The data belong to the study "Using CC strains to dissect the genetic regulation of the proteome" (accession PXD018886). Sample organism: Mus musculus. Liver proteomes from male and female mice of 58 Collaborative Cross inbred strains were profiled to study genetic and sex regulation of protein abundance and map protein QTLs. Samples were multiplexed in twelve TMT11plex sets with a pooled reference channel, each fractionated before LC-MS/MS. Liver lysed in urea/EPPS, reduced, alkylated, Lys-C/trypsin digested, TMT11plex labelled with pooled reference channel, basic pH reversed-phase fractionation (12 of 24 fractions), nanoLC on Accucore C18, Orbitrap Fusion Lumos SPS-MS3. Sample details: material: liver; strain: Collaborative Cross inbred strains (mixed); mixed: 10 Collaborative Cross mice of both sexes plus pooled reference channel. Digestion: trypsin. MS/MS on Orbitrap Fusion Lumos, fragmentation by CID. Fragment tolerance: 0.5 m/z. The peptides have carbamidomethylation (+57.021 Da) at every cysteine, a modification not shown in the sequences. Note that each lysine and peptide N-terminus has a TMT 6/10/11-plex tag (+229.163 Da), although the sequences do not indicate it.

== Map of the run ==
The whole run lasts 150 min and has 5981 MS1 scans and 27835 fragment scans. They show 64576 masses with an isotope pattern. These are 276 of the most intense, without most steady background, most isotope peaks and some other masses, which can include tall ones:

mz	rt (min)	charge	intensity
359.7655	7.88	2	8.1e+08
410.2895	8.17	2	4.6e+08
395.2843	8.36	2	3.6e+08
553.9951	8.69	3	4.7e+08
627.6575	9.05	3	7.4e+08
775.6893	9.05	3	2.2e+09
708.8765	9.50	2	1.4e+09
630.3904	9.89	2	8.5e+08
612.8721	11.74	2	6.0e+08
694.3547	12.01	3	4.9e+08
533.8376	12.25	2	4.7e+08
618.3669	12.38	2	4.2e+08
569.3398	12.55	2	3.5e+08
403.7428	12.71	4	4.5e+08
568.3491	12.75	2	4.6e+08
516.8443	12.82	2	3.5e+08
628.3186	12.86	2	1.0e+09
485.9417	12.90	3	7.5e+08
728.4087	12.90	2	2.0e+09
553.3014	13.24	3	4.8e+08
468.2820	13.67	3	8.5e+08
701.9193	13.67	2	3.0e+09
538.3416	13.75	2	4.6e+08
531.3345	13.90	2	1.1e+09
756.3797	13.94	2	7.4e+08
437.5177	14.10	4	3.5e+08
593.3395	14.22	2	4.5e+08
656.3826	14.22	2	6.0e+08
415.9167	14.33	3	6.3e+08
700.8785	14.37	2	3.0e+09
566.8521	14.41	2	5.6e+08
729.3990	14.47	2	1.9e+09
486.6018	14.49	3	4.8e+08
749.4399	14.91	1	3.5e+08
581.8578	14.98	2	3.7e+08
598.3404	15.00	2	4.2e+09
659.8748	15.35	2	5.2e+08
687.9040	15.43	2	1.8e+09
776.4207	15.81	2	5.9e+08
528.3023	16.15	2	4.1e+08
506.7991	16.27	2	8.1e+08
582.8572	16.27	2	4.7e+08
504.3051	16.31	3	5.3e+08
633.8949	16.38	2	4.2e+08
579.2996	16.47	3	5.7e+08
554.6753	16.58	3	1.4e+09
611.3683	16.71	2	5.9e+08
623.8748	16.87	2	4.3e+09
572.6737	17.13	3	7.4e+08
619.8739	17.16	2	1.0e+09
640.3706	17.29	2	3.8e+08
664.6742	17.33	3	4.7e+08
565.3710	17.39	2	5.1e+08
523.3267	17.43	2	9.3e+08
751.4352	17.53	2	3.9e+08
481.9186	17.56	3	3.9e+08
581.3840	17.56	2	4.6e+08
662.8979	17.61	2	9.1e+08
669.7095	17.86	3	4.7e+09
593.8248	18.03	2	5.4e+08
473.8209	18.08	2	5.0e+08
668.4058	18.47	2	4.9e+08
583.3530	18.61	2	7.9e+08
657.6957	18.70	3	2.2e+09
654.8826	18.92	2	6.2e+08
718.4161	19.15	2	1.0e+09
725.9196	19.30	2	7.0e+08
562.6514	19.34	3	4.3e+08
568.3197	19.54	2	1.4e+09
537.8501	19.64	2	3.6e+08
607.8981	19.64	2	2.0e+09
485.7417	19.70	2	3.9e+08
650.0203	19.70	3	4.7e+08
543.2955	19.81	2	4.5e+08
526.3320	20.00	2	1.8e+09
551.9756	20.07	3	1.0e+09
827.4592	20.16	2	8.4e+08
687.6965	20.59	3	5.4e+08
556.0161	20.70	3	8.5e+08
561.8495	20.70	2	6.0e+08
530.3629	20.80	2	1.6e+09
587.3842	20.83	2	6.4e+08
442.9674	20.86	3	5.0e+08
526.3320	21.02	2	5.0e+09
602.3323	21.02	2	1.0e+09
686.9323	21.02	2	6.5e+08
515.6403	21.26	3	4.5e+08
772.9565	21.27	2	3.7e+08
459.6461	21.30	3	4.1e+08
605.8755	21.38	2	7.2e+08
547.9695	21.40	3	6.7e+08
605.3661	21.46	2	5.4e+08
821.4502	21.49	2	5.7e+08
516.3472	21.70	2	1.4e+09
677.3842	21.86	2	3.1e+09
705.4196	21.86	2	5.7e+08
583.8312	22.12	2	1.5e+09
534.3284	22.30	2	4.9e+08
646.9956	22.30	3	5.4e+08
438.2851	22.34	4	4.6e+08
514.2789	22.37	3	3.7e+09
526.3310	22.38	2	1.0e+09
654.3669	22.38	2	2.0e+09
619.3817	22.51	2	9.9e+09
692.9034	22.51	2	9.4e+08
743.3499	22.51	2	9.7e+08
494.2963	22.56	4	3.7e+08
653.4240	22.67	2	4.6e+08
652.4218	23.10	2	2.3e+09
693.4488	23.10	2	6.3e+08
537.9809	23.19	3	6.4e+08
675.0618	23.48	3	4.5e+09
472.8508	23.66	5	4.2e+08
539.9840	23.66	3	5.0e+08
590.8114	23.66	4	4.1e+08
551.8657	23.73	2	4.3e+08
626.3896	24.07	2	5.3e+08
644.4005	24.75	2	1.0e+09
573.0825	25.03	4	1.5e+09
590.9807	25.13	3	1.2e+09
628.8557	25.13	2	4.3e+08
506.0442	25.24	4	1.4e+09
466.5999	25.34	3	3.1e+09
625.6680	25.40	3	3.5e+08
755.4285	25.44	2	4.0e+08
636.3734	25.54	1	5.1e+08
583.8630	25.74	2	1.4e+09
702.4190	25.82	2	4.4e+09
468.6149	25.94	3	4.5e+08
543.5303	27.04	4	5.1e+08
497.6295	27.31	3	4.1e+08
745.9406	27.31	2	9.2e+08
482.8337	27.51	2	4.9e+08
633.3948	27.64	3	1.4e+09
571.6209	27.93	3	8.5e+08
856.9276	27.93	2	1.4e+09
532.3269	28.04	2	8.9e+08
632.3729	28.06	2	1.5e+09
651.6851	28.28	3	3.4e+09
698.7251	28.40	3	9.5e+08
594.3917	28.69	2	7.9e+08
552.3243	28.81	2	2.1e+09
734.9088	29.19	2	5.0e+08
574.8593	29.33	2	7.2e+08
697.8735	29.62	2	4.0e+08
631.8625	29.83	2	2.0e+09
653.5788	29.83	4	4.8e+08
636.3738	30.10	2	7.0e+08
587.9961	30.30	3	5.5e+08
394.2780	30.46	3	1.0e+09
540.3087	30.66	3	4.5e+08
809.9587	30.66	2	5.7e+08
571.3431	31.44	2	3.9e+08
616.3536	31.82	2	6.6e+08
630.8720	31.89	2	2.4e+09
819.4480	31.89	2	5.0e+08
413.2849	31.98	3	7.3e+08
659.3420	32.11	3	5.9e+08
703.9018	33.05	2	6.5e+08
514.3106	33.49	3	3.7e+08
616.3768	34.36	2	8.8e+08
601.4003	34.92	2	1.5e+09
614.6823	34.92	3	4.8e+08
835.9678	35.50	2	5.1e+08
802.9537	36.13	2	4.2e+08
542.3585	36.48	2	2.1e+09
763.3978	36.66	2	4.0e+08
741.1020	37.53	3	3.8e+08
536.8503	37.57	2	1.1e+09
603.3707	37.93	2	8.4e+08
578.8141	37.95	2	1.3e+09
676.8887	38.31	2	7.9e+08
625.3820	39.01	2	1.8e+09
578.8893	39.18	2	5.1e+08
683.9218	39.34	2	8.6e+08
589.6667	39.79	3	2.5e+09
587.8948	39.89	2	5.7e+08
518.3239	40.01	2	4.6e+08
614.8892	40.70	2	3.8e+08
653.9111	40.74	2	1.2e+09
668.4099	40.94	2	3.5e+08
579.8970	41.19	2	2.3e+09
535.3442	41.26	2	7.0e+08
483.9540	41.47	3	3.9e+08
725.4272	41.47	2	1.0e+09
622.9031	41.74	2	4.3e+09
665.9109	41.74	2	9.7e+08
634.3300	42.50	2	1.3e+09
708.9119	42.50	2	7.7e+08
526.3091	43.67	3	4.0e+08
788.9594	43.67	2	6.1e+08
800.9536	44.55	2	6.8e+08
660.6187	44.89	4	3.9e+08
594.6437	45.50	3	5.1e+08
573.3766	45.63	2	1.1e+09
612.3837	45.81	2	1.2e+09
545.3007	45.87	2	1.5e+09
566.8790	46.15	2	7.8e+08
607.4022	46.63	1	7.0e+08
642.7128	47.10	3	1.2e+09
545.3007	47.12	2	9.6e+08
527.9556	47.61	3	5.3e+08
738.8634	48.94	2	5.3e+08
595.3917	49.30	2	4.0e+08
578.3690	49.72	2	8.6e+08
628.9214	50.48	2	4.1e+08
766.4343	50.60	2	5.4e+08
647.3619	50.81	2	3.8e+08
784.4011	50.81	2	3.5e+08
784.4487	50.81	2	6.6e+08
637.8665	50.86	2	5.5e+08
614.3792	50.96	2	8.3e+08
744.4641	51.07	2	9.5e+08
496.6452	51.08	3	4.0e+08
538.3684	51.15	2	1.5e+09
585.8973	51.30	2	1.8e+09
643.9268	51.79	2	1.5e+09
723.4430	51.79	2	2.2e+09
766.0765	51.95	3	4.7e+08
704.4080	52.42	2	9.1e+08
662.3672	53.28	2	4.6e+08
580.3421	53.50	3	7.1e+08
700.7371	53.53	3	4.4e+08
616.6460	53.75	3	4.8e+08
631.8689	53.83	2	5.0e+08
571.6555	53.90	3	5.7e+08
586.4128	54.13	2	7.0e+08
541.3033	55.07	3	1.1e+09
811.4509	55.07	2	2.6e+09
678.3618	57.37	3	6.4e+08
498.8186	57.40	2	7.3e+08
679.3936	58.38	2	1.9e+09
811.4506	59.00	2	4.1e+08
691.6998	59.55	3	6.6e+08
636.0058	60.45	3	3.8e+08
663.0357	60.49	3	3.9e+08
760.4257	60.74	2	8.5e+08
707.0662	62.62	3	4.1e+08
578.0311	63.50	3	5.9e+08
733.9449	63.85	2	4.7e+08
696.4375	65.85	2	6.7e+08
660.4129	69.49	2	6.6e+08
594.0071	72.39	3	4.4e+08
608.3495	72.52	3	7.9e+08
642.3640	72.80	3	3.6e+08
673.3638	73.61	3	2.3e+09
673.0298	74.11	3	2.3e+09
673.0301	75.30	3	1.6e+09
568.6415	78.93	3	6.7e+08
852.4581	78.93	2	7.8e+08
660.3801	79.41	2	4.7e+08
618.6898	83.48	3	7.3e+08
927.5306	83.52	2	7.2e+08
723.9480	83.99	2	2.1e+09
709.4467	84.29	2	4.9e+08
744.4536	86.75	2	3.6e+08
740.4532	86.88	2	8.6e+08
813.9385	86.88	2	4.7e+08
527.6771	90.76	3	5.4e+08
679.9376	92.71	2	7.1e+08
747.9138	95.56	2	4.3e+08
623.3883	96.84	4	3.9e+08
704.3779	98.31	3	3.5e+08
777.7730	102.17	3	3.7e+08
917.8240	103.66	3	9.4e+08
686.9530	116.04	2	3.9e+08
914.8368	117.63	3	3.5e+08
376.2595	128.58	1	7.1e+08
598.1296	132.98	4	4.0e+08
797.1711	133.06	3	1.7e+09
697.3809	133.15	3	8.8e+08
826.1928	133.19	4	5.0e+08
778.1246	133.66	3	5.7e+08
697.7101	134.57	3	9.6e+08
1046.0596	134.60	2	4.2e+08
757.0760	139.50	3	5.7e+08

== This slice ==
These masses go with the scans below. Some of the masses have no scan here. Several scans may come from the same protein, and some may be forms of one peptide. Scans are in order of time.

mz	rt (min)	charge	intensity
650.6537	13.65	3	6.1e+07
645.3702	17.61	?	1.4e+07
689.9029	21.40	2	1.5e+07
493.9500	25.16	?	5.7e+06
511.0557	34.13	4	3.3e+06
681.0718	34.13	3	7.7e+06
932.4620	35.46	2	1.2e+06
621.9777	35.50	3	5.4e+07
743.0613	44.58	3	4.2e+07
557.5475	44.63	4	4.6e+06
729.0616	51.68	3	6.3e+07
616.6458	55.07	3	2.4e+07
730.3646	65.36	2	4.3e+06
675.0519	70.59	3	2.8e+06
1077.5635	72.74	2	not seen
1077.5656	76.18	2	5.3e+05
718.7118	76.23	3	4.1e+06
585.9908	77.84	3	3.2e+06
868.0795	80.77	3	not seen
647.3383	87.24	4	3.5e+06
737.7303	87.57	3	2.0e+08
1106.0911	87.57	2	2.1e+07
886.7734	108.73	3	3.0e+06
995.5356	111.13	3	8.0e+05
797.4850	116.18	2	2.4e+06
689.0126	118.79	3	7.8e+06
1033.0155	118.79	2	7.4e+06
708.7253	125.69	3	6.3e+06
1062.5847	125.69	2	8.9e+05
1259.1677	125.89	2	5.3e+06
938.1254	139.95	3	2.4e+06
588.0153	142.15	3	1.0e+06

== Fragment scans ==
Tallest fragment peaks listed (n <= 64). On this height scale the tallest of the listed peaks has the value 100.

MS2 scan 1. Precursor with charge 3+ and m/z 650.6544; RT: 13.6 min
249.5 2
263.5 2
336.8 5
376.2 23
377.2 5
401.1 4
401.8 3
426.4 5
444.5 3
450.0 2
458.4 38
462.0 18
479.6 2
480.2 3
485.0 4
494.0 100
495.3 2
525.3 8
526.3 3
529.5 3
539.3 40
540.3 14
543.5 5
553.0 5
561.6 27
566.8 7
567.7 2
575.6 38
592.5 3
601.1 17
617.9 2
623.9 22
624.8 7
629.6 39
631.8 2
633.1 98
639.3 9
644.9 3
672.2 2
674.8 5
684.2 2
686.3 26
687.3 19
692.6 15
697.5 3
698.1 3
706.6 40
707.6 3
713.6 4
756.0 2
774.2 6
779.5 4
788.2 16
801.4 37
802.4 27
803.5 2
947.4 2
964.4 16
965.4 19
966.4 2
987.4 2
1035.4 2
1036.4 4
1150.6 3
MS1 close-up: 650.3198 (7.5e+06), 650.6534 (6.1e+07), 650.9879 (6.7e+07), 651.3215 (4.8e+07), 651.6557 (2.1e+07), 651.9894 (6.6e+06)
Potential peptides:
- GTHM[Oxidation]ENAYDFYK | near certain
Fragment matches: 376.2 [y1], 377.2 [y1 isotope], 458.4 [b6 2+], 494.0 [b7 2+], 525.3 [b3], 526.3 [b3 isotope], 539.3 [y2], 540.3 [y2 isotope], 575.6 [y7 2+ or b8 2+], 623.9 [b9-H2O 2+], 633.1 [b9 2+], 672.2 [b4], 686.3 [y3], 706.6 [b10 2+], 788.2 [b11 2+], 801.4 [y4 or b5], 964.4 [y5], 1035.4 [y6]

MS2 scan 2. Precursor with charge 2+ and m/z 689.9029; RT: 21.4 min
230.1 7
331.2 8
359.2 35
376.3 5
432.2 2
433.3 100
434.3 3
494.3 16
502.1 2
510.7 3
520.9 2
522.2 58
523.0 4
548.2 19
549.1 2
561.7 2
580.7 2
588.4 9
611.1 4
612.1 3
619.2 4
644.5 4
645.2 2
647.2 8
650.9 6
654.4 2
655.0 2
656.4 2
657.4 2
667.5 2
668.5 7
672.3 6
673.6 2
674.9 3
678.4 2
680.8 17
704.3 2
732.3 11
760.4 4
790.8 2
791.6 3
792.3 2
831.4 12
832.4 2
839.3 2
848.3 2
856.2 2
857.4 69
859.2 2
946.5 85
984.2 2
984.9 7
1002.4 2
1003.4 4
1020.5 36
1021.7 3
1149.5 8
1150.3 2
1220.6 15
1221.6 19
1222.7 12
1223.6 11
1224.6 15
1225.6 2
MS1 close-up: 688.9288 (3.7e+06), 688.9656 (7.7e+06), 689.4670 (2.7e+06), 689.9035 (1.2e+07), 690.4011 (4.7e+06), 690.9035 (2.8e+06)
Potential peptides:
- EYPLVDGK | near certain
Fragment matches: 331.2 [a1], 359.2 [b1], 376.3 [y1], 433.3 [y2], 434.3 [y2 isotope], 494.3 [a2], 510.7 [y7 2+], 522.2 [b2], 523.0 [b2 isotope], 548.2 [y3], 549.1 [y3 isotope], 619.2 [b3], 647.2 [y4], 680.8 [p-H2O 2+], 704.3 [a4], 732.3 [b4], 760.4 [y5], 831.4 [b5], 832.4 [b5 isotope], 857.4 [y6], 946.5 [b6], 1003.4 [b7], 1020.5 [y7], 1021.7 [y7 isotope]

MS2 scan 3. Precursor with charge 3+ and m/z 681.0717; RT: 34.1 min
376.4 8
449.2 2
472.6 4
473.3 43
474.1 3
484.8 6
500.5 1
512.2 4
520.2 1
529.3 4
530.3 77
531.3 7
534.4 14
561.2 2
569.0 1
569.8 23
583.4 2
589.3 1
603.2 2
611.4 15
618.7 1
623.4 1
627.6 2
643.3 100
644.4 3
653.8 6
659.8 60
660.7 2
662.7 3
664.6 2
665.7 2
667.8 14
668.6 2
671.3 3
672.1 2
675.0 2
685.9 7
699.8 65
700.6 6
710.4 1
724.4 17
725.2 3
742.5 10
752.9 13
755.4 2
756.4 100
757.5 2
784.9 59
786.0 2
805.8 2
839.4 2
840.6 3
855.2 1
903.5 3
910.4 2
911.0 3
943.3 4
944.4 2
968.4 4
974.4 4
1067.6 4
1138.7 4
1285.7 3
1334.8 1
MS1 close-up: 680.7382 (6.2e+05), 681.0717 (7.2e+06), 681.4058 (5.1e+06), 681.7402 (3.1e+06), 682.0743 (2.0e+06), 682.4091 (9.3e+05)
Potential peptides:
- ARPTGGAGAVAM[Oxidation]LIGPK | near certain
Fragment matches: 376.4 [y1 or b6-H2O 2+], 473.3 [y2], 474.1 [y2 isotope], 484.8 [b9 2+], 512.2 [y3-H2O], 530.3 [y3], 531.3 [y3 isotope], 534.4 [b10 2+], 569.8 [b11 2+], 643.3 [y4 or b12 2+], 665.7 [y12 2+], 699.8 [b13 2+], 756.4 [y5], 757.5 [y5 isotope], 784.9 [b15 2+], 840.6 [b7], 903.5 [y6], 968.4 [b9], 1067.6 [b10], 1138.7 [b11], 1285.7 [b12]

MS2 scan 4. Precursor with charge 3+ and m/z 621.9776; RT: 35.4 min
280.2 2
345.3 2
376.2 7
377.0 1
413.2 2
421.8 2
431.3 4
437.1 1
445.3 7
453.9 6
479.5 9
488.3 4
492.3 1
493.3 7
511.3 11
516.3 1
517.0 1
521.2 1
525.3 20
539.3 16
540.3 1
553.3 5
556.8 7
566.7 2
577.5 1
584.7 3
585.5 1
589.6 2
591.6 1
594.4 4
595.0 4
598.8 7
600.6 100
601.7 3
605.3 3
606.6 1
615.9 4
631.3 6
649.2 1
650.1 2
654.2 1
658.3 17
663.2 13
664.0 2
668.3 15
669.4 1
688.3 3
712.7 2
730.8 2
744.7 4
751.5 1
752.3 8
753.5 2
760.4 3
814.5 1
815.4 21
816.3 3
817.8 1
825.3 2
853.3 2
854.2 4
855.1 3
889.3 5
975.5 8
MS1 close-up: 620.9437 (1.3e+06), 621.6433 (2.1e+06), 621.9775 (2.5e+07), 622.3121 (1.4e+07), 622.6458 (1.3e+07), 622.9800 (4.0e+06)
Potential peptides:
- DFIM[Oxidation]HCFEYK | near certain
Fragment matches: 376.2 [y1], 445.3 [b5 2+], 479.5 [y5-H2O 2+ or y5-NH3 2+], 488.3 [y5 2+], 525.3 [b6 2+], 539.3 [y2], 540.3 [y2 isotope], 556.8 [y6 2+], 598.8 [b7 2+], 605.3 [b3], 663.2 [b8 2+], 668.3 [y3], 669.4 [y3 isotope], 744.7 [b9 2+], 752.3 [b4], 753.5 [b4 isotope], 760.4 [y9 2+], 815.4 [y4], 816.3 [y4 isotope], 889.3 [b5], 975.5 [y5]

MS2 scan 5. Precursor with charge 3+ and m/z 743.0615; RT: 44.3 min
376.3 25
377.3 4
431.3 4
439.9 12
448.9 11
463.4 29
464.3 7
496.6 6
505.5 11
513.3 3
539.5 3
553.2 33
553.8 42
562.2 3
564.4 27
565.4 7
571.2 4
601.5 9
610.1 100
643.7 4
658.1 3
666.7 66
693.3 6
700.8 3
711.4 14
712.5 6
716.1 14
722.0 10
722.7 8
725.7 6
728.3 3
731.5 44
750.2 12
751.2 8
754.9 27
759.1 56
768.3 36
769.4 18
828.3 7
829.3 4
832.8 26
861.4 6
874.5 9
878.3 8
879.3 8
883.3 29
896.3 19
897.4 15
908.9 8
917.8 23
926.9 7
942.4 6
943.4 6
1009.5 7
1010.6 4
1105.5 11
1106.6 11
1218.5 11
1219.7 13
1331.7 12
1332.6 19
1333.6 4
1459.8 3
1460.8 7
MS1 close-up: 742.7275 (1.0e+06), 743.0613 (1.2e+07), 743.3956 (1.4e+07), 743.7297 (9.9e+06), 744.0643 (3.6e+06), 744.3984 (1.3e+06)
Potential peptides:
- DPETGVNYLIQGM[Oxidation]TSK | near certain
Fragment matches: 376.3 [y1], 377.3 [y1 isotope], 448.9 [y6 2+], 463.4 [y2], 464.3 [y2 isotope], 505.5 [y7 2+], 553.2 [b8 2+], 564.4 [y3], 565.4 [y3 isotope], 571.2 [b3], 610.1 [b9 2+], 666.7 [b10 2+], 693.3 [y4-H2O], 700.8 [y10 2+], 711.4 [y4], 712.5 [y4 isotope], 750.2 [y11 2+ or b12-H2O 2+], 759.1 [b12 2+], 768.3 [y5], 769.4 [y5 isotope], 828.3 [b6], 829.3 [b6 isotope], 832.8 [b13 2+], 883.3 [b14 2+], 896.3 [y6], 942.4 [b7], 1009.5 [y7], 1010.6 [y7 isotope], 1105.5 [b8], 1218.5 [b9], 1331.7 [b10], 1459.8 [b11]

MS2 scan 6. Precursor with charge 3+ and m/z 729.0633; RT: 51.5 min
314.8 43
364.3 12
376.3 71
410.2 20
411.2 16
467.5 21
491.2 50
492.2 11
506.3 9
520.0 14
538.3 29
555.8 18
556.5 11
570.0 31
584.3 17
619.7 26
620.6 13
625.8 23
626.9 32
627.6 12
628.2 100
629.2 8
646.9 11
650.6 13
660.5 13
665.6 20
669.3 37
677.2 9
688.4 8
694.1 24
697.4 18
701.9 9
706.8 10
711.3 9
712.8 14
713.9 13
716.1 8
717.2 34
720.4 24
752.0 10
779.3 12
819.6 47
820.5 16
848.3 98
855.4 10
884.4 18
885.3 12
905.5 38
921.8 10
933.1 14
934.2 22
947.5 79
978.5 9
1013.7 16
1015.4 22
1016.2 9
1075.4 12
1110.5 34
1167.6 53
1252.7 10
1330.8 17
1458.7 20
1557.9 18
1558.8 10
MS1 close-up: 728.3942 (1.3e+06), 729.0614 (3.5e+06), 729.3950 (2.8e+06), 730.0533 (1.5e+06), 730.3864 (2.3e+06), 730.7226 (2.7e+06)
Potential peptides:
- LYNLDVYGYQVHDK | near certain
Fragment matches: 314.8 [y3 2+], 364.3 [y4 2+], 376.3 [y1], 491.2 [y2], 492.2 [y2 isotope], 506.3 [b2], 538.3 [y7 2+], 555.8 [b7 2+], 584.3 [b8 2+], 619.7 [y8 2+], 628.2 [y3], 629.2 [y3 isotope], 660.5 [y9-H2O 2+], 669.3 [y9 2+], 779.3 [b11 2+], 848.3 [b12 2+], 855.4 [y5], 905.5 [b13 2+], 921.8 [y13 2+], 947.5 [b6], 1075.4 [y7], 1110.5 [b7], 1167.6 [b8], 1458.7 [b10], 1557.9 [b11], 1558.8 [b11 isotope]

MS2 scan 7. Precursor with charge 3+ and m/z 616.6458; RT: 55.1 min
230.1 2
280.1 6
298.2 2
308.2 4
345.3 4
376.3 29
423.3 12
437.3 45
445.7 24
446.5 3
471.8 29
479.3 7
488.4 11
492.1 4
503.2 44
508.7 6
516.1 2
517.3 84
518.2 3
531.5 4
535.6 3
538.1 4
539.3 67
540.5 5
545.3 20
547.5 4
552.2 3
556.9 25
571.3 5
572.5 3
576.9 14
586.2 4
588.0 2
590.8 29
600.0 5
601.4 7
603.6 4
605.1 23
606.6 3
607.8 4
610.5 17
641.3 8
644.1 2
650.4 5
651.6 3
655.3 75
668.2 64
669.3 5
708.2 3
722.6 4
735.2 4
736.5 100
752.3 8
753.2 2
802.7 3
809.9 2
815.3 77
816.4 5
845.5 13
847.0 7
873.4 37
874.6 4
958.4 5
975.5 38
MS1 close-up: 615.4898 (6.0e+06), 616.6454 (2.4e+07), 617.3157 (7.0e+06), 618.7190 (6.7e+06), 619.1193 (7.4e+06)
Against scan 4, the neutral mass is about 16.00 Da lighter. The peaks in common include scan 4's b3, y1, y2, y3, y4, y5, y5 2+ and y6 2+. Shifted by that mass, divided by the ion's charge: scan 4's b4 to 736.5, b5 to 873.4, b5 2+ to 437.3, b6 2+ to 517.3, b7 2+ to 590.8.
Potential peptides:
- DFIMHCFEYK | near certain
Fragment matches: 345.3 [b1], 376.3 [y1], 437.3 [b5 2+], 488.4 [y5 2+], 492.1 [b2], 517.3 [b6 2+], 539.3 [y2], 556.9 [y6 2+], 590.8 [b7 2+], 605.1 [b3], 610.5 [p-H2O 3+], 650.4 [y3-H2O], 651.6 [y3-H2O isotope], 655.3 [b8 2+], 668.2 [y3], 669.3 [y3 isotope], 736.5 [b4], 752.3 [y9 2+], 815.3 [y4], 816.4 [y4 isotope], 873.4 [b5], 874.6 [b5 isotope], 975.5 [y5]

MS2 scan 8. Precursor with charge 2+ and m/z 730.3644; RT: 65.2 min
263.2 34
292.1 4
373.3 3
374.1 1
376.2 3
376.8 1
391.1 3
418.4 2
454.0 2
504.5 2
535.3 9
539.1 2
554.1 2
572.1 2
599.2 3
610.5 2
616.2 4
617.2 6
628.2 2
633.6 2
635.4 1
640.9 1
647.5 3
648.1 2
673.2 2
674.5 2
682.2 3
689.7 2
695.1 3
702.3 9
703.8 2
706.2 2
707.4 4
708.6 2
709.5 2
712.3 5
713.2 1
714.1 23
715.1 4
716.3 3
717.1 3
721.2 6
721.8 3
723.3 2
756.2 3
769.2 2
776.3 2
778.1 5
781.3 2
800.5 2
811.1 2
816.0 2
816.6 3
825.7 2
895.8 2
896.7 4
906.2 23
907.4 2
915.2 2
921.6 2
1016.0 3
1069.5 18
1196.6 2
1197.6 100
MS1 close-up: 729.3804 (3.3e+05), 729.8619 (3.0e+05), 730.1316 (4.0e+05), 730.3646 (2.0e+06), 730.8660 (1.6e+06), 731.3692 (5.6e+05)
Potential peptides:
- WYQAGAYQPF | near certain
Fragment matches: 263.2 [y2], 391.1 [y3], 554.1 [y4], 682.2 [y6], 707.4 [b3], 906.2 [b6], 907.4 [b6 isotope], 1069.5 [b7], 1197.6 [b8]

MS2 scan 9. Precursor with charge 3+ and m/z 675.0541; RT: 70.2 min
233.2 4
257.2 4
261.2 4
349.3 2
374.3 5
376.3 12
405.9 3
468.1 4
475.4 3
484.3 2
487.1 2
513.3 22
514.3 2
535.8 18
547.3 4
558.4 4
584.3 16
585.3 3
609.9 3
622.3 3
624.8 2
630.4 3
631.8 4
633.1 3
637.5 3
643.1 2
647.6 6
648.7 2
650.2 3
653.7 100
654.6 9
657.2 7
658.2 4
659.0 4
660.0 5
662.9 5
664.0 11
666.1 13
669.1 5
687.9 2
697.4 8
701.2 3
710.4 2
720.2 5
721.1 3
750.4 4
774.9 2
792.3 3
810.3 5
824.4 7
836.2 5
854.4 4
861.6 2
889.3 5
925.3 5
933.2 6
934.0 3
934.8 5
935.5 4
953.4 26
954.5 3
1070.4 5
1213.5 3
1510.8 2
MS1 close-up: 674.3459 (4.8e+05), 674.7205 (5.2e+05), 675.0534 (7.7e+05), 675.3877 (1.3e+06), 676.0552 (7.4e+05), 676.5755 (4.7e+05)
Potential peptides:
- M[Oxidation]GIYGSVPYLLAHK | near certain
Fragment matches: 257.2 [y2 2+], 376.3 [y1], 513.3 [y2], 514.3 [y2 isotope], 535.8 [y7 2+], 547.3 [b3], 584.3 [y3], 664.0 [b10 2+], 697.4 [y4], 710.4 [b4], 854.4 [b6], 935.5 [b7-H2O], 953.4 [b7], 954.5 [b7 isotope], 1213.5 [b9], 1510.8 [b12]

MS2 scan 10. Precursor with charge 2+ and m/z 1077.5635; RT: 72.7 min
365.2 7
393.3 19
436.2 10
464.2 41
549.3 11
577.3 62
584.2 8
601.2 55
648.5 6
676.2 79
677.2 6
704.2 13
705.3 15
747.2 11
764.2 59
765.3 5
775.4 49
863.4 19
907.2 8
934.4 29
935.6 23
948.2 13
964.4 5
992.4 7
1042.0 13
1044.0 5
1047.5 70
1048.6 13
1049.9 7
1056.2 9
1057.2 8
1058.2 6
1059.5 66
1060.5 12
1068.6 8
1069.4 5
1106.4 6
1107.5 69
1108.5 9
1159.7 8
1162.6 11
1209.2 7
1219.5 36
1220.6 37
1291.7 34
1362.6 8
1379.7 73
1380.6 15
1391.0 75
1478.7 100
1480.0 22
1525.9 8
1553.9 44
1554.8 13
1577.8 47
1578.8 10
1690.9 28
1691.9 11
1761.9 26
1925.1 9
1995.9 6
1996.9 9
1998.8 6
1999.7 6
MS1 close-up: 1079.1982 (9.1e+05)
Potential peptides:
- YALVVCGDIAVYPSGNAR | near certain
Fragment matches: 365.2 [a1], 393.3 [b1], 436.2 [a2], 464.2 [b2], 549.3 [a3], 577.3 [b3], 584.2 [y6-NH3], 601.2 [y6], 648.5 [a4], 676.2 [b4], 677.2 [b4 isotope], 764.2 [y7], 765.3 [y7 isotope], 775.4 [b5], 863.4 [y8], 934.4 [y9], 964.4 [a7], 992.4 [b7], 1047.5 [y10], 1048.6 [y10 isotope], 1068.6 [p-H2O 2+], 1107.5 [b8], 1108.5 [b8 isotope], 1162.6 [y11], 1219.5 [y12], 1220.6 [b9], 1291.7 [b10], 1362.6 [y13-NH3], 1379.7 [y13], 1380.6 [y13 isotope], 1478.7 [y14], 1525.9 [a12], 1553.9 [b12], 1554.8 [b12 isotope], 1577.8 [y15], 1578.8 [y15 isotope], 1690.9 [y16], 1691.9 [y16 isotope], 1761.9 [y17]

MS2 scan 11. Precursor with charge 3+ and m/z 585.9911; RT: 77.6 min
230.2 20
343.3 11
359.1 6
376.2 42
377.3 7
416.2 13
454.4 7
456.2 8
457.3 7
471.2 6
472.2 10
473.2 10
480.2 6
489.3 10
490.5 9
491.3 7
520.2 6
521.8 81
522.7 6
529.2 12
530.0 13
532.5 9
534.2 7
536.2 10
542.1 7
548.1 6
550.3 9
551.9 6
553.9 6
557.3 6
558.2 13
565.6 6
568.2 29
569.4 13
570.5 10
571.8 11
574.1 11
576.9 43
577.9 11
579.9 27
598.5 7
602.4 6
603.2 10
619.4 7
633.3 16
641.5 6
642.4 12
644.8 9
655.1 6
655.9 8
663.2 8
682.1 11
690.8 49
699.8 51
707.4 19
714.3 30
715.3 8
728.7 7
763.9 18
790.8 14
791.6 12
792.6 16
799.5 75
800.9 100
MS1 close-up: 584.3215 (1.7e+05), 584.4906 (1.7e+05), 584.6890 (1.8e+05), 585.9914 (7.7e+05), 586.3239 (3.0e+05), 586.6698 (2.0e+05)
Potential peptides:
- LIEEVMIGEDK + a sodium ion in place of a proton (+21.982 Da) (site open) | very likely
Fragment matches: 343.3 [b1], 376.2 [y1], 377.3 [y1 isotope], 456.2 [b2], 472.2 [y6 2+], 473.2 [b6 2+ or y2-H2O], 521.8 [y7 2+], 529.2 [b7 2+], 558.2 [b8 2+], 633.3 [b9 2+], 642.4 [y3], 690.8 [b10 2+], 707.4 [y10 2+], 714.3 [b4], 715.3 [b4 isotope]

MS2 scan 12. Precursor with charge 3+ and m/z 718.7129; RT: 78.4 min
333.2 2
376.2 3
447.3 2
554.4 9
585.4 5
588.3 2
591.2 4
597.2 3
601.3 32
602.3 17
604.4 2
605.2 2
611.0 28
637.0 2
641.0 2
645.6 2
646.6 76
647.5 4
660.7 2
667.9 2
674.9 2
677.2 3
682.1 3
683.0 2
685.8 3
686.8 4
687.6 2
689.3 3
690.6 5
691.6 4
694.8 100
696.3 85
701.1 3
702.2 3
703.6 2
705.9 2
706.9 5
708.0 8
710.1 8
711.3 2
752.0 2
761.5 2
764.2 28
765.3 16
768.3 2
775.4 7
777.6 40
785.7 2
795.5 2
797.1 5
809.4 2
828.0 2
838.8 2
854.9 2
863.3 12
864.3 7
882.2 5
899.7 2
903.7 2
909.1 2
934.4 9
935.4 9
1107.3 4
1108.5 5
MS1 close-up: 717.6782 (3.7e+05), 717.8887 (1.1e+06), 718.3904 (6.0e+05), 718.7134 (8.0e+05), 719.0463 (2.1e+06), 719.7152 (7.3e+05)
Same neutral mass as scan 10, at another charge, but 6 min later. Shared peaks include scan 10's b5, b8, y6, y7, y8 and y9.
Potential peptides:
- YALVVCGDIAVYPSGNAR | very likely
Fragment matches: 554.4 [b8 2+], 601.3 [y6], 602.3 [y6 isotope], 611.0 [b9 2+], 646.6 [b10 2+], 696.3 [b11 2+], 764.2 [y7], 765.3 [y7 isotope], 775.4 [b5], 777.6 [b12 2+], 863.3 [y8], 864.3 [y8 isotope], 934.4 [y9], 935.4 [b6], 1107.3 [b8]

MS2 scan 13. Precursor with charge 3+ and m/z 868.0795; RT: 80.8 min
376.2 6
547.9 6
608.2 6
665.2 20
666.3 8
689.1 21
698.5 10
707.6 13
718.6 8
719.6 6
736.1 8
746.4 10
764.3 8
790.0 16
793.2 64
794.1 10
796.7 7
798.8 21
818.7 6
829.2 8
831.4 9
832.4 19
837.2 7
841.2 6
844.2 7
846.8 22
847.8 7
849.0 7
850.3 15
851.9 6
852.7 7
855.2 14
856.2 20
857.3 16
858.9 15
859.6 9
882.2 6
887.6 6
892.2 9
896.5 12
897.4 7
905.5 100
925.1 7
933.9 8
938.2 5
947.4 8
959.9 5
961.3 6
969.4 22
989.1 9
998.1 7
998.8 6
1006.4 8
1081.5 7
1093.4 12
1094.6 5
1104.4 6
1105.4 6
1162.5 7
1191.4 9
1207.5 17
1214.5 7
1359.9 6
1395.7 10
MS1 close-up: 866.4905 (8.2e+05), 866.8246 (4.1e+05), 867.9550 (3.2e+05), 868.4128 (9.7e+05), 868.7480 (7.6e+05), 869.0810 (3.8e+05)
Potential peptides:
- LWSSEDFSTINSNVGAGCWSR | near certain
Fragment matches: 608.2 [y4], 665.2 [y5], 666.3 [y5 isotope], 698.5 [b10 2+], 790.0 [b12-H2O 2+], 793.2 [y7], 794.1 [y7 isotope], 798.8 [b12 2+], 832.4 [b5], 856.2 [b13 2+], 896.5 [b14-H2O 2+], 905.5 [b14 2+], 925.1 [b15-H2O 2+], 933.9 [b15 2+], 947.4 [b6], 969.4 [b16 2+], 989.1 [b17-H2O 2+], 998.1 [b17 2+], 1006.4 [y9], 1093.4 [y10], 1207.5 [y11], 1214.5 [b20 2+], 1395.7 [b10]

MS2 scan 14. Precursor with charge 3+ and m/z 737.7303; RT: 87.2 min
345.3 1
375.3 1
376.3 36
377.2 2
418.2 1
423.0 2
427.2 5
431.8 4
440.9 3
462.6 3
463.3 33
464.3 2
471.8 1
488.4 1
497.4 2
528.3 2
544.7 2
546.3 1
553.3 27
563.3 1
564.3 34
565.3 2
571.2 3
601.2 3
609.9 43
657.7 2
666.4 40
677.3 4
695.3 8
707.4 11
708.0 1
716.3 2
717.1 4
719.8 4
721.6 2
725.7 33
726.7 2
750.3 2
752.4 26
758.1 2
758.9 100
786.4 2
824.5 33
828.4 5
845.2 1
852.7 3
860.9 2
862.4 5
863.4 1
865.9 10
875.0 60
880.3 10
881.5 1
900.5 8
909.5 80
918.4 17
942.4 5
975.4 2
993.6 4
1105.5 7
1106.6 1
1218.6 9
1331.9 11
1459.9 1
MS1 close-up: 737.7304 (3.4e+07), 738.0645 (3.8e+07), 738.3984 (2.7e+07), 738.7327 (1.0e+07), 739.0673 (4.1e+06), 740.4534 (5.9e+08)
Against scan 5, this peptide measures about 15.99 Da lighter. The peaks in common include scan 5's b8, b9, b9 2+, b10 2+, b12 2+, y1, y2 and y3. Shifted by that mass, divided by the ion's charge: that scan's b13 2+ to 824.5, b14 2+ to 875.0, y4 to 695.3, y5 to 752.4, y6 to 880.3.
Potential peptides:
- DPETGVNYLIQGMTSK | near certain
Fragment matches: 376.3 [y1], 377.2 [y1 isotope], 440.9 [y6 2+], 463.3 [y2], 464.3 [y2 isotope], 553.3 [b8 2+ or b3-H2O], 564.3 [y3], 565.3 [y3 isotope], 571.2 [b3], 609.9 [b9 2+], 666.4 [b10 2+], 677.3 [y4-H2O], 695.3 [y4], 752.4 [y5], 758.9 [b12 2+], 824.5 [b13 2+], 828.4 [b6], 862.4 [y6-H2O], 863.4 [y6-H2O isotope], 865.9 [b14-H2O 2+], 875.0 [b14 2+], 880.3 [y6], 881.5 [y6 isotope], 909.5 [b15-H2O 2+], 918.4 [b15 2+], 942.4 [b7], 993.6 [y7], 1105.5 [b8], 1218.6 [b9]

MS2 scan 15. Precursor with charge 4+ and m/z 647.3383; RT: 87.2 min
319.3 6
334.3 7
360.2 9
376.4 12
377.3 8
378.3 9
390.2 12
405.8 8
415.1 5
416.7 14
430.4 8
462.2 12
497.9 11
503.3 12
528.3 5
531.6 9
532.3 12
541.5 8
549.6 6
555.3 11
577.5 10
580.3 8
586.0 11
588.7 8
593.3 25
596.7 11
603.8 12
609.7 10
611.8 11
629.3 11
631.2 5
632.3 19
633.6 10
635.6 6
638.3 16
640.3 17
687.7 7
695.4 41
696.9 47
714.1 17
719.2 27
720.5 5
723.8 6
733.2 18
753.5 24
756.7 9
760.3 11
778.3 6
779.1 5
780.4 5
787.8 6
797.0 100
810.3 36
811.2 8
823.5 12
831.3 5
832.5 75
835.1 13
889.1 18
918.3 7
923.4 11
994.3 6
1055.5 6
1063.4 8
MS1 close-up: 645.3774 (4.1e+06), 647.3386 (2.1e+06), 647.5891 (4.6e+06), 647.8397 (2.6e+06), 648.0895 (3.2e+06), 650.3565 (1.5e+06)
Potential peptides:
- SLYGCLASLLSHHSAQELAGSR | near certain
Fragment matches: 390.2 [y4], 430.4 [b2], 503.3 [y5], 528.3 [y10 2+], 593.3 [b3], 596.7 [y11 2+], 632.3 [y6], 640.3 [y12 2+], 695.4 [b17 3+], 696.9 [y13 2+], 753.5 [y14 2+], 760.3 [y7], 797.0 [y15 2+], 810.3 [b5], 811.2 [b5 isotope], 823.5 [y16-H2O 2+], 832.5 [y16 2+], 835.1 [b13 2+], 889.1 [y17 2+], 1055.5 [y10]

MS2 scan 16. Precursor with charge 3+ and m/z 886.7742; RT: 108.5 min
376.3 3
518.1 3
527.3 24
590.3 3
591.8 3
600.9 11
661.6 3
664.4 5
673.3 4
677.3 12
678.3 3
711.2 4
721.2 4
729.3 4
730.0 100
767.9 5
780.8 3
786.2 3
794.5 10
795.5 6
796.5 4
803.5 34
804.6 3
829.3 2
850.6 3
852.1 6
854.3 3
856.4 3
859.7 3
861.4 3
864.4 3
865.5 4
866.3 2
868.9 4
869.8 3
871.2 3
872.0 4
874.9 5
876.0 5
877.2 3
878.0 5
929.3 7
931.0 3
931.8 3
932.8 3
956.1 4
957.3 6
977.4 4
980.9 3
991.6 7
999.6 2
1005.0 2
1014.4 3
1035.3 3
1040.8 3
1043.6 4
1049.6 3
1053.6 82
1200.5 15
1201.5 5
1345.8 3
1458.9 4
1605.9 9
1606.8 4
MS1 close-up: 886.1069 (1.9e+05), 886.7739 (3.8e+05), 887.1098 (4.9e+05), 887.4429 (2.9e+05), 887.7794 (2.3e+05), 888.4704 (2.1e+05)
Potential peptides:
- VNFSPPGDTSNLFPGTW[Dioxidation]YLER | long shot
Fragment matches: 527.3 [y8 2+], 590.3 [b3], 600.9 [y9 2+], 677.3 [b4], 678.3 [b4 isotope], 730.0 [b12 2+], 794.5 [b13-H2O 2+], 803.5 [b13 2+], 852.1 [b14 2+], 931.0 [b16 2+], 991.6 [y17 2+], 1043.6 [b8], 1053.6 [y8], 1200.5 [y9], 1201.5 [y9 isotope], 1345.8 [b11], 1458.9 [b12], 1605.9 [b13], 1606.8 [b13 isotope]

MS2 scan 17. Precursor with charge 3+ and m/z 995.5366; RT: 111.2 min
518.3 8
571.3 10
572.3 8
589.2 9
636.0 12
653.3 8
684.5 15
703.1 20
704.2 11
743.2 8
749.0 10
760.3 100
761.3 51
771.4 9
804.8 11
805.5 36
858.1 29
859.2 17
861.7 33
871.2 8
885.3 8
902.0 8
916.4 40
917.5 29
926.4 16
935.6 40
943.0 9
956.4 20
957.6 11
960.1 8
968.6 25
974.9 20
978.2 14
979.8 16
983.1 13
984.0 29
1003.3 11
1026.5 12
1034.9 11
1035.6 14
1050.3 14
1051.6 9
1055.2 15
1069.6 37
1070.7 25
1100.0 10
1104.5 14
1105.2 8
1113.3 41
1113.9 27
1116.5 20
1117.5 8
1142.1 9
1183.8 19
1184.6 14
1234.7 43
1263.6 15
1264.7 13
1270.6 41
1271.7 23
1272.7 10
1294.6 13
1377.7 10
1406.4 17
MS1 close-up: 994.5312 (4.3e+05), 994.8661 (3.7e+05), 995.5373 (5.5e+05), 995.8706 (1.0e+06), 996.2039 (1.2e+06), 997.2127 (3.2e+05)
Potential peptides:
- EVILSGGAINSPQLLM[Oxidation]LSGVGNADDLR | near certain
Fragment matches: 518.3 [y4], 571.3 [b3], 589.2 [y5], 703.1 [y6], 704.2 [y6 isotope], 743.2 [y7-NH3], 760.3 [y7], 761.3 [y7 isotope], 771.4 [b5], 804.8 [b14 2+], 858.1 [y16 2+], 861.7 [b15 2+], 885.3 [b7], 916.4 [y9], 917.5 [y9 isotope], 956.4 [b8], 957.6 [b8 isotope], 1003.3 [y10], 1051.6 [b9-H2O], 1069.6 [b9], 1070.7 [b9 isotope], 1113.3 [b20 2+], 1116.5 [y11], 1117.5 [y11 isotope], 1142.1 [b21 2+ or y23-H2O 2+], 1183.8 [b10], 1184.6 [b10 isotope], 1263.6 [y12], 1264.7 [y12 isotope], 1270.6 [b11], 1271.7 [b11 isotope]

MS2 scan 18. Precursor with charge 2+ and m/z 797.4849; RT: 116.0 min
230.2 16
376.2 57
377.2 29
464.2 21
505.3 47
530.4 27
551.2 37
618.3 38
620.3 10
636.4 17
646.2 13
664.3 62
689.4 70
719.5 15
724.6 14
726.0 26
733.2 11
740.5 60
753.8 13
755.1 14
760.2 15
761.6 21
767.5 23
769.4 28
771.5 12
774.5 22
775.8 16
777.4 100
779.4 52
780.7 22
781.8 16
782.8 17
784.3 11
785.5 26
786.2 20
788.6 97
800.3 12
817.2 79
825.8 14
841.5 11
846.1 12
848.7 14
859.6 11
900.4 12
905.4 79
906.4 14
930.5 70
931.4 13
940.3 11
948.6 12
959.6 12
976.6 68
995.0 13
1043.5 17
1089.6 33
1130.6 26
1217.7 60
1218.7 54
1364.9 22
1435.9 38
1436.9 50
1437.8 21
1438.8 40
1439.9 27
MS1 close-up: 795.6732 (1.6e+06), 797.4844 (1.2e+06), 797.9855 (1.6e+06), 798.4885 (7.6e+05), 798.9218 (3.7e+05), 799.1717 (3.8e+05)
Potential peptides:
- FSSLLQALEK | near certain
Fragment matches: 376.2 [y1], 377.2 [b1], 464.2 [b2], 505.3 [y2], 551.2 [b3], 618.3 [y3], 636.4 [a4], 664.3 [b4], 689.4 [y4], 777.4 [b5], 788.6 [p-H2O 2+], 817.2 [y5], 905.4 [b6], 906.4 [b6 isotope], 930.5 [y6], 931.4 [y6 isotope], 976.6 [b7], 1043.5 [y7], 1089.6 [b8], 1130.6 [y8], 1217.7 [y9]

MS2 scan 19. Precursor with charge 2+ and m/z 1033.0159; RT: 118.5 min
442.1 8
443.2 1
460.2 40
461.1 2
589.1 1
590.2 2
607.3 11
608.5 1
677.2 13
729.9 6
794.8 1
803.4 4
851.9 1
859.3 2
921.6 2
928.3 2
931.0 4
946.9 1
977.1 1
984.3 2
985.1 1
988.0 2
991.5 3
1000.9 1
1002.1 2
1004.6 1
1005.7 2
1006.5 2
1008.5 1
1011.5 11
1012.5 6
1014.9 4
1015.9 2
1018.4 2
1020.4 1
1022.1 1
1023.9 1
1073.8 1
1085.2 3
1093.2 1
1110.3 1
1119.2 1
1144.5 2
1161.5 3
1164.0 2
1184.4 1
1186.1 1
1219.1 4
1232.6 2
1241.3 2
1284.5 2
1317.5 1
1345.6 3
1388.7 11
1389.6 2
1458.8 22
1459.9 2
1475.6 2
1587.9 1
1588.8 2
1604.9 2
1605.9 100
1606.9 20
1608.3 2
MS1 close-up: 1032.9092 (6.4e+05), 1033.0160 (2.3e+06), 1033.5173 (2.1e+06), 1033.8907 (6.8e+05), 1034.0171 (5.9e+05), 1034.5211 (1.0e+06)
Potential peptides:
- VNFSPPGDTSNLFPGTW | near certain
Fragment matches: 442.1 [y4-H2O], 460.2 [y4], 461.1 [y4 isotope], 607.3 [y5], 677.2 [b4], 921.6 [y8], 1144.5 [b9], 1345.6 [b11], 1388.7 [y13], 1389.6 [y13 isotope], 1458.8 [b12], 1459.9 [b12 isotope], 1588.8 [b13-NH3], 1605.9 [b13], 1606.9 [b13 isotope]

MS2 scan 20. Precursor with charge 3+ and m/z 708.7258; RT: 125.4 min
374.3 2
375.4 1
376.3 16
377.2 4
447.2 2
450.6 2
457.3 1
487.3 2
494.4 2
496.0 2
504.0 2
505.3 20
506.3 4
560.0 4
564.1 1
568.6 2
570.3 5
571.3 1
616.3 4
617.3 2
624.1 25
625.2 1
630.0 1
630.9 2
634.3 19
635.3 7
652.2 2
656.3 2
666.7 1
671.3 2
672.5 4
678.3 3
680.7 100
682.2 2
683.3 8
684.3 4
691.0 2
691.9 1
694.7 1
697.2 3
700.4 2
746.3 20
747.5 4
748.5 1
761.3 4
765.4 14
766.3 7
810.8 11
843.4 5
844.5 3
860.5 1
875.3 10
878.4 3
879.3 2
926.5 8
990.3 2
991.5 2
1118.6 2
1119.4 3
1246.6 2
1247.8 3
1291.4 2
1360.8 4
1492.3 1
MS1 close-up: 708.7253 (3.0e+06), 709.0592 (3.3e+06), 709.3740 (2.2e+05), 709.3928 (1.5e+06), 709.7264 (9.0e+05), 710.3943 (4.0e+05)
Potential peptides:
- QVLLCFQQLMEEK | near certain
Fragment matches: 376.3 [y1], 377.2 [y1 isotope], 496.0 [b6 2+], 505.3 [y2], 506.3 [y2 isotope], 560.0 [b7 2+], 570.3 [b3], 571.3 [b3 isotope], 616.3 [y3-H2O], 624.1 [b8 2+], 634.3 [y3], 635.3 [y3 isotope], 680.7 [b9 2+], 683.3 [b4], 684.3 [b4 isotope], 746.3 [b10 2+], 765.4 [y4], 766.3 [y4 isotope], 810.8 [b11 2+], 843.4 [b5], 844.5 [b5 isotope], 878.4 [y5], 1118.6 [b7], 1246.6 [b8]

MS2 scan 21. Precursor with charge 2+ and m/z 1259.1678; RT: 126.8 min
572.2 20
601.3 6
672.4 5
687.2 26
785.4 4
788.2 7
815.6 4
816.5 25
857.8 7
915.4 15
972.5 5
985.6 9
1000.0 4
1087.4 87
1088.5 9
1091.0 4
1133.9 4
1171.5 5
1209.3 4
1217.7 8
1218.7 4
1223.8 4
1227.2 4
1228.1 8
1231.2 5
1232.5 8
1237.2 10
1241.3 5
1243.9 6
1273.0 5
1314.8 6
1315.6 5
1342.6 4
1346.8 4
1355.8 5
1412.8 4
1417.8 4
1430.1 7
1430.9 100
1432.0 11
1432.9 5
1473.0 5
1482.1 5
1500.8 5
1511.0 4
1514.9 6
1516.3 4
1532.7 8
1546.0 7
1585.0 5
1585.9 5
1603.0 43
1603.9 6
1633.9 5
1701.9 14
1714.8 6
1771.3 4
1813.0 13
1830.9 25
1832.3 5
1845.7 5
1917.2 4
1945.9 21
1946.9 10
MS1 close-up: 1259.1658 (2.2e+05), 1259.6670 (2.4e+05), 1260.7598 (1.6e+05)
Potential peptides:
- VQDDEVGDGTTSVTVLAAELLR | near certain
Fragment matches: 572.2 [b3], 601.3 [y5], 672.4 [y6], 687.2 [b4], 785.4 [y7], 816.5 [b5], 915.4 [b6], 972.5 [b7], 985.6 [y9], 1087.4 [b8], 1088.5 [b8 isotope], 1171.5 [y11], 1217.7 [a10], 1346.8 [b11], 1355.8 [y13-H2O], 1412.8 [y14-H2O], 1430.9 [y14], 1432.0 [y14 isotope], 1532.7 [b13], 1546.0 [y15], 1585.0 [y16-H2O], 1603.0 [y16], 1603.9 [y16 isotope], 1633.9 [b14], 1701.9 [y17], 1714.8 [b15-H2O], 1813.0 [y18-H2O], 1830.9 [y18], 1845.7 [b16], 1945.9 [y19], 1946.9 [y19 isotope]

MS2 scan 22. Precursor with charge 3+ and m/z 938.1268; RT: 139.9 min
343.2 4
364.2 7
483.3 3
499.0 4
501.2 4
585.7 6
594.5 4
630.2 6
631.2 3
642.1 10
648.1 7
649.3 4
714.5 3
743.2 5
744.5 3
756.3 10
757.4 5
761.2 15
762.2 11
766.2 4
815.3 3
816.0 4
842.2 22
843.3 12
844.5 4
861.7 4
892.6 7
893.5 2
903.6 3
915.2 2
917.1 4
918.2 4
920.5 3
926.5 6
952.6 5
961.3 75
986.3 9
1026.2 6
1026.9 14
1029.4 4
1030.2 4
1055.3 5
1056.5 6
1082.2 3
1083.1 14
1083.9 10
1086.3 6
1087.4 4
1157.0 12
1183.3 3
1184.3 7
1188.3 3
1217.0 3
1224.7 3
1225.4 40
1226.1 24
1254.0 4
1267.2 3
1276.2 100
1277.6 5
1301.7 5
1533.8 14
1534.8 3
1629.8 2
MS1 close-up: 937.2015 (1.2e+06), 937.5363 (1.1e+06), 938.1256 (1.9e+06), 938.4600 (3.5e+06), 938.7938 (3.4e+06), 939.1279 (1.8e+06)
Potential peptides:
- QAGNNQPFTLDDVQYMIFHTPF | near certain
Fragment matches: 364.2 [y3], 501.2 [y4], 630.2 [y5-H2O], 631.2 [y5-H2O isotope], 642.1 [y10 2+], 648.1 [y5], 649.3 [y5 isotope], 743.2 [y6-H2O], 761.2 [y6], 815.3 [b13 2+], 842.2 [b6], 843.3 [b6 isotope], 961.3 [b15 2+], 986.3 [y16 2+], 1026.9 [b16 2+], 1055.3 [y8], 1083.1 [b17 2+], 1086.3 [b8], 1087.4 [b8 isotope], 1157.0 [b18 2+], 1183.3 [y9], 1225.4 [b19 2+], 1629.8 [b13]

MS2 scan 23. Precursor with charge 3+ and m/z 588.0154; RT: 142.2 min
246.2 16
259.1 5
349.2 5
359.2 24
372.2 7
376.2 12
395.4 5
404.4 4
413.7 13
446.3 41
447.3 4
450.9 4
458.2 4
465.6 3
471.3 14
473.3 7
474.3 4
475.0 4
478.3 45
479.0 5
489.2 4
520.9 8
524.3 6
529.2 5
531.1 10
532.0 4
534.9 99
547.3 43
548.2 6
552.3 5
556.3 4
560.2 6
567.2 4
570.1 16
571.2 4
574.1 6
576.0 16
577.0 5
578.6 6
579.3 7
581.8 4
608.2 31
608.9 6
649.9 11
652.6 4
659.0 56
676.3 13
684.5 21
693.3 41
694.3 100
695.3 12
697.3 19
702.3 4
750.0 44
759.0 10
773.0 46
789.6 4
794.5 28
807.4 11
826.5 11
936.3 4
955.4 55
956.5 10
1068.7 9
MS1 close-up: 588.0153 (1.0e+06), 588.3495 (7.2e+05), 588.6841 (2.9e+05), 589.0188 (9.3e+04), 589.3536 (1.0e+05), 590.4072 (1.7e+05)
Potential peptides:
- QLILEEIFTSLAR | near certain
Fragment matches: 246.2 [y2], 359.2 [y3], 404.4 [y7 2+], 413.7 [b5 2+], 446.3 [y4], 447.3 [y4 isotope], 471.3 [b2], 478.3 [b6 2+], 529.2 [y5-H2O], 534.9 [b7 2+], 547.3 [y5], 548.2 [y5 isotope], 608.2 [b8 2+], 649.9 [b9-H2O 2+], 659.0 [b9 2+], 676.3 [y6-H2O], 693.3 [b10-H2O 2+], 694.3 [y6], 695.3 [y6 isotope], 697.3 [b4], 750.0 [b11-H2O 2+], 759.0 [b11 2+], 794.5 [b12 2+], 807.4 [y7], 826.5 [b5], 955.4 [b6], 956.5 [b6 isotope], 1068.7 [b7]

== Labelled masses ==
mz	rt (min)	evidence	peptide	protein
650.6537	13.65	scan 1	GTHM[Oxidation]ENAYDFYK	Hmgcs2
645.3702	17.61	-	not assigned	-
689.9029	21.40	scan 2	EYPLVDGK	Hmgcs2
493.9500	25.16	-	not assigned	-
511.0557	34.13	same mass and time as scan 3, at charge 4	ARPTGGAGAVAM[Oxidation]LIGPK	Hmgcs2
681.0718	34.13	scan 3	ARPTGGAGAVAM[Oxidation]LIGPK	Hmgcs2
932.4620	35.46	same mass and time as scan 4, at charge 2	DFIM[Oxidation]HCFEYK	Nudt7
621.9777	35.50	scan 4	DFIM[Oxidation]HCFEYK	Nudt7
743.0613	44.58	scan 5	DPETGVNYLIQGM[Oxidation]TSK	Nudt7
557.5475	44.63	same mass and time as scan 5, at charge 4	DPETGVNYLIQGM[Oxidation]TSK	Nudt7
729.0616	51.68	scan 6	LYNLDVYGYQVHDK	Ganc
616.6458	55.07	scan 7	DFIMHCFEYK	Nudt7
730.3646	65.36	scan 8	WYQAGAYQPF	Ganc
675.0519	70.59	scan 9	M[Oxidation]GIYGSVPYLLAHK	Ganc
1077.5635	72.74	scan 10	YALVVCGDIAVYPSGNAR	Hmgcs2
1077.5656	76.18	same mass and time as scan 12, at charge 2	YALVVCGDIAVYPSGNAR	Hmgcs2
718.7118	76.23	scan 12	YALVVCGDIAVYPSGNAR	Hmgcs2
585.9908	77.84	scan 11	LIEEVMIGEDK with a sodium ion in place of a proton (+21.982 Da) (unlocalised)	Cct2
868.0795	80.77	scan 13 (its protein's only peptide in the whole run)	LWSSEDFSTINSNVGAGCWSR	Galc (rests on one peptide)
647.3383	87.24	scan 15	SLYGCLASLLSHHSAQELAGSR	Hmgcs2
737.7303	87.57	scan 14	DPETGVNYLIQGMTSK	Nudt7
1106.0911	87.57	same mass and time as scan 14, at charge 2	DPETGVNYLIQGMTSK	Nudt7
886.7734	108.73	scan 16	VNFSPPGDTSNLFPGTW[Dioxidation]YLER (only a guess)	Hmgcs2, if the peptide is right
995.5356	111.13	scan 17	EVILSGGAINSPQLLM[Oxidation]LSGVGNADDLR	Chdh
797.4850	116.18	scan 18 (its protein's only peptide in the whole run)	FSSLLQALEK	Trim65 (rests on one peptide)
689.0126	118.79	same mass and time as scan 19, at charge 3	VNFSPPGDTSNLFPGTW	Hmgcs2
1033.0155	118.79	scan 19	VNFSPPGDTSNLFPGTW	Hmgcs2
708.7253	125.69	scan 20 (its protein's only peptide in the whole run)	QVLLCFQQLMEEK	Dtymk (rests on one peptide)
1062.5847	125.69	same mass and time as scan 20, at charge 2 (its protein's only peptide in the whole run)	QVLLCFQQLMEEK	Dtymk (rests on one peptide)
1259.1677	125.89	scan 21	VQDDEVGDGTTSVTVLAAELLR	Cct2
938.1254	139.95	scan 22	QAGNNQPFTLDDVQYMIFHTPF	Hmgcs2
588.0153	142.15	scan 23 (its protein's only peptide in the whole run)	QLILEEIFTSLAR	Nipbl (rests on one peptide)

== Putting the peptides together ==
- Scans 1, 2, 3, 10, 12, 15, 19 and 22: 7 peptides of Hydroxymethylglutaryl-CoA synthase, mitochondrial (Hmgcs2, P54869). These scans cover residues 189-221, 232-243, 249-256, 283-304, 385-406 and 474-490 of its 508 residues. Scan 16 may belong here too.
- Scans 4, 5, 7 and 14: 2 peptides of Peroxisomal coenzyme A diphosphatase NUDT7 (Nudt7, Q99P30). These scans cover residues 169-194 of its 236 residues.
- Scans 6, 8 and 9: 3 peptides of Neutral alpha-glucosidase C (Ganc, Q8BVW0). These scans cover residues 232-259 and 616-625 of its 898 residues.
- Scans 11 and 21: 2 peptides of T-complex protein 1 subunit beta (Cct2, P80314). These scans cover residues 90-111 and 348-358 of its 535 residues.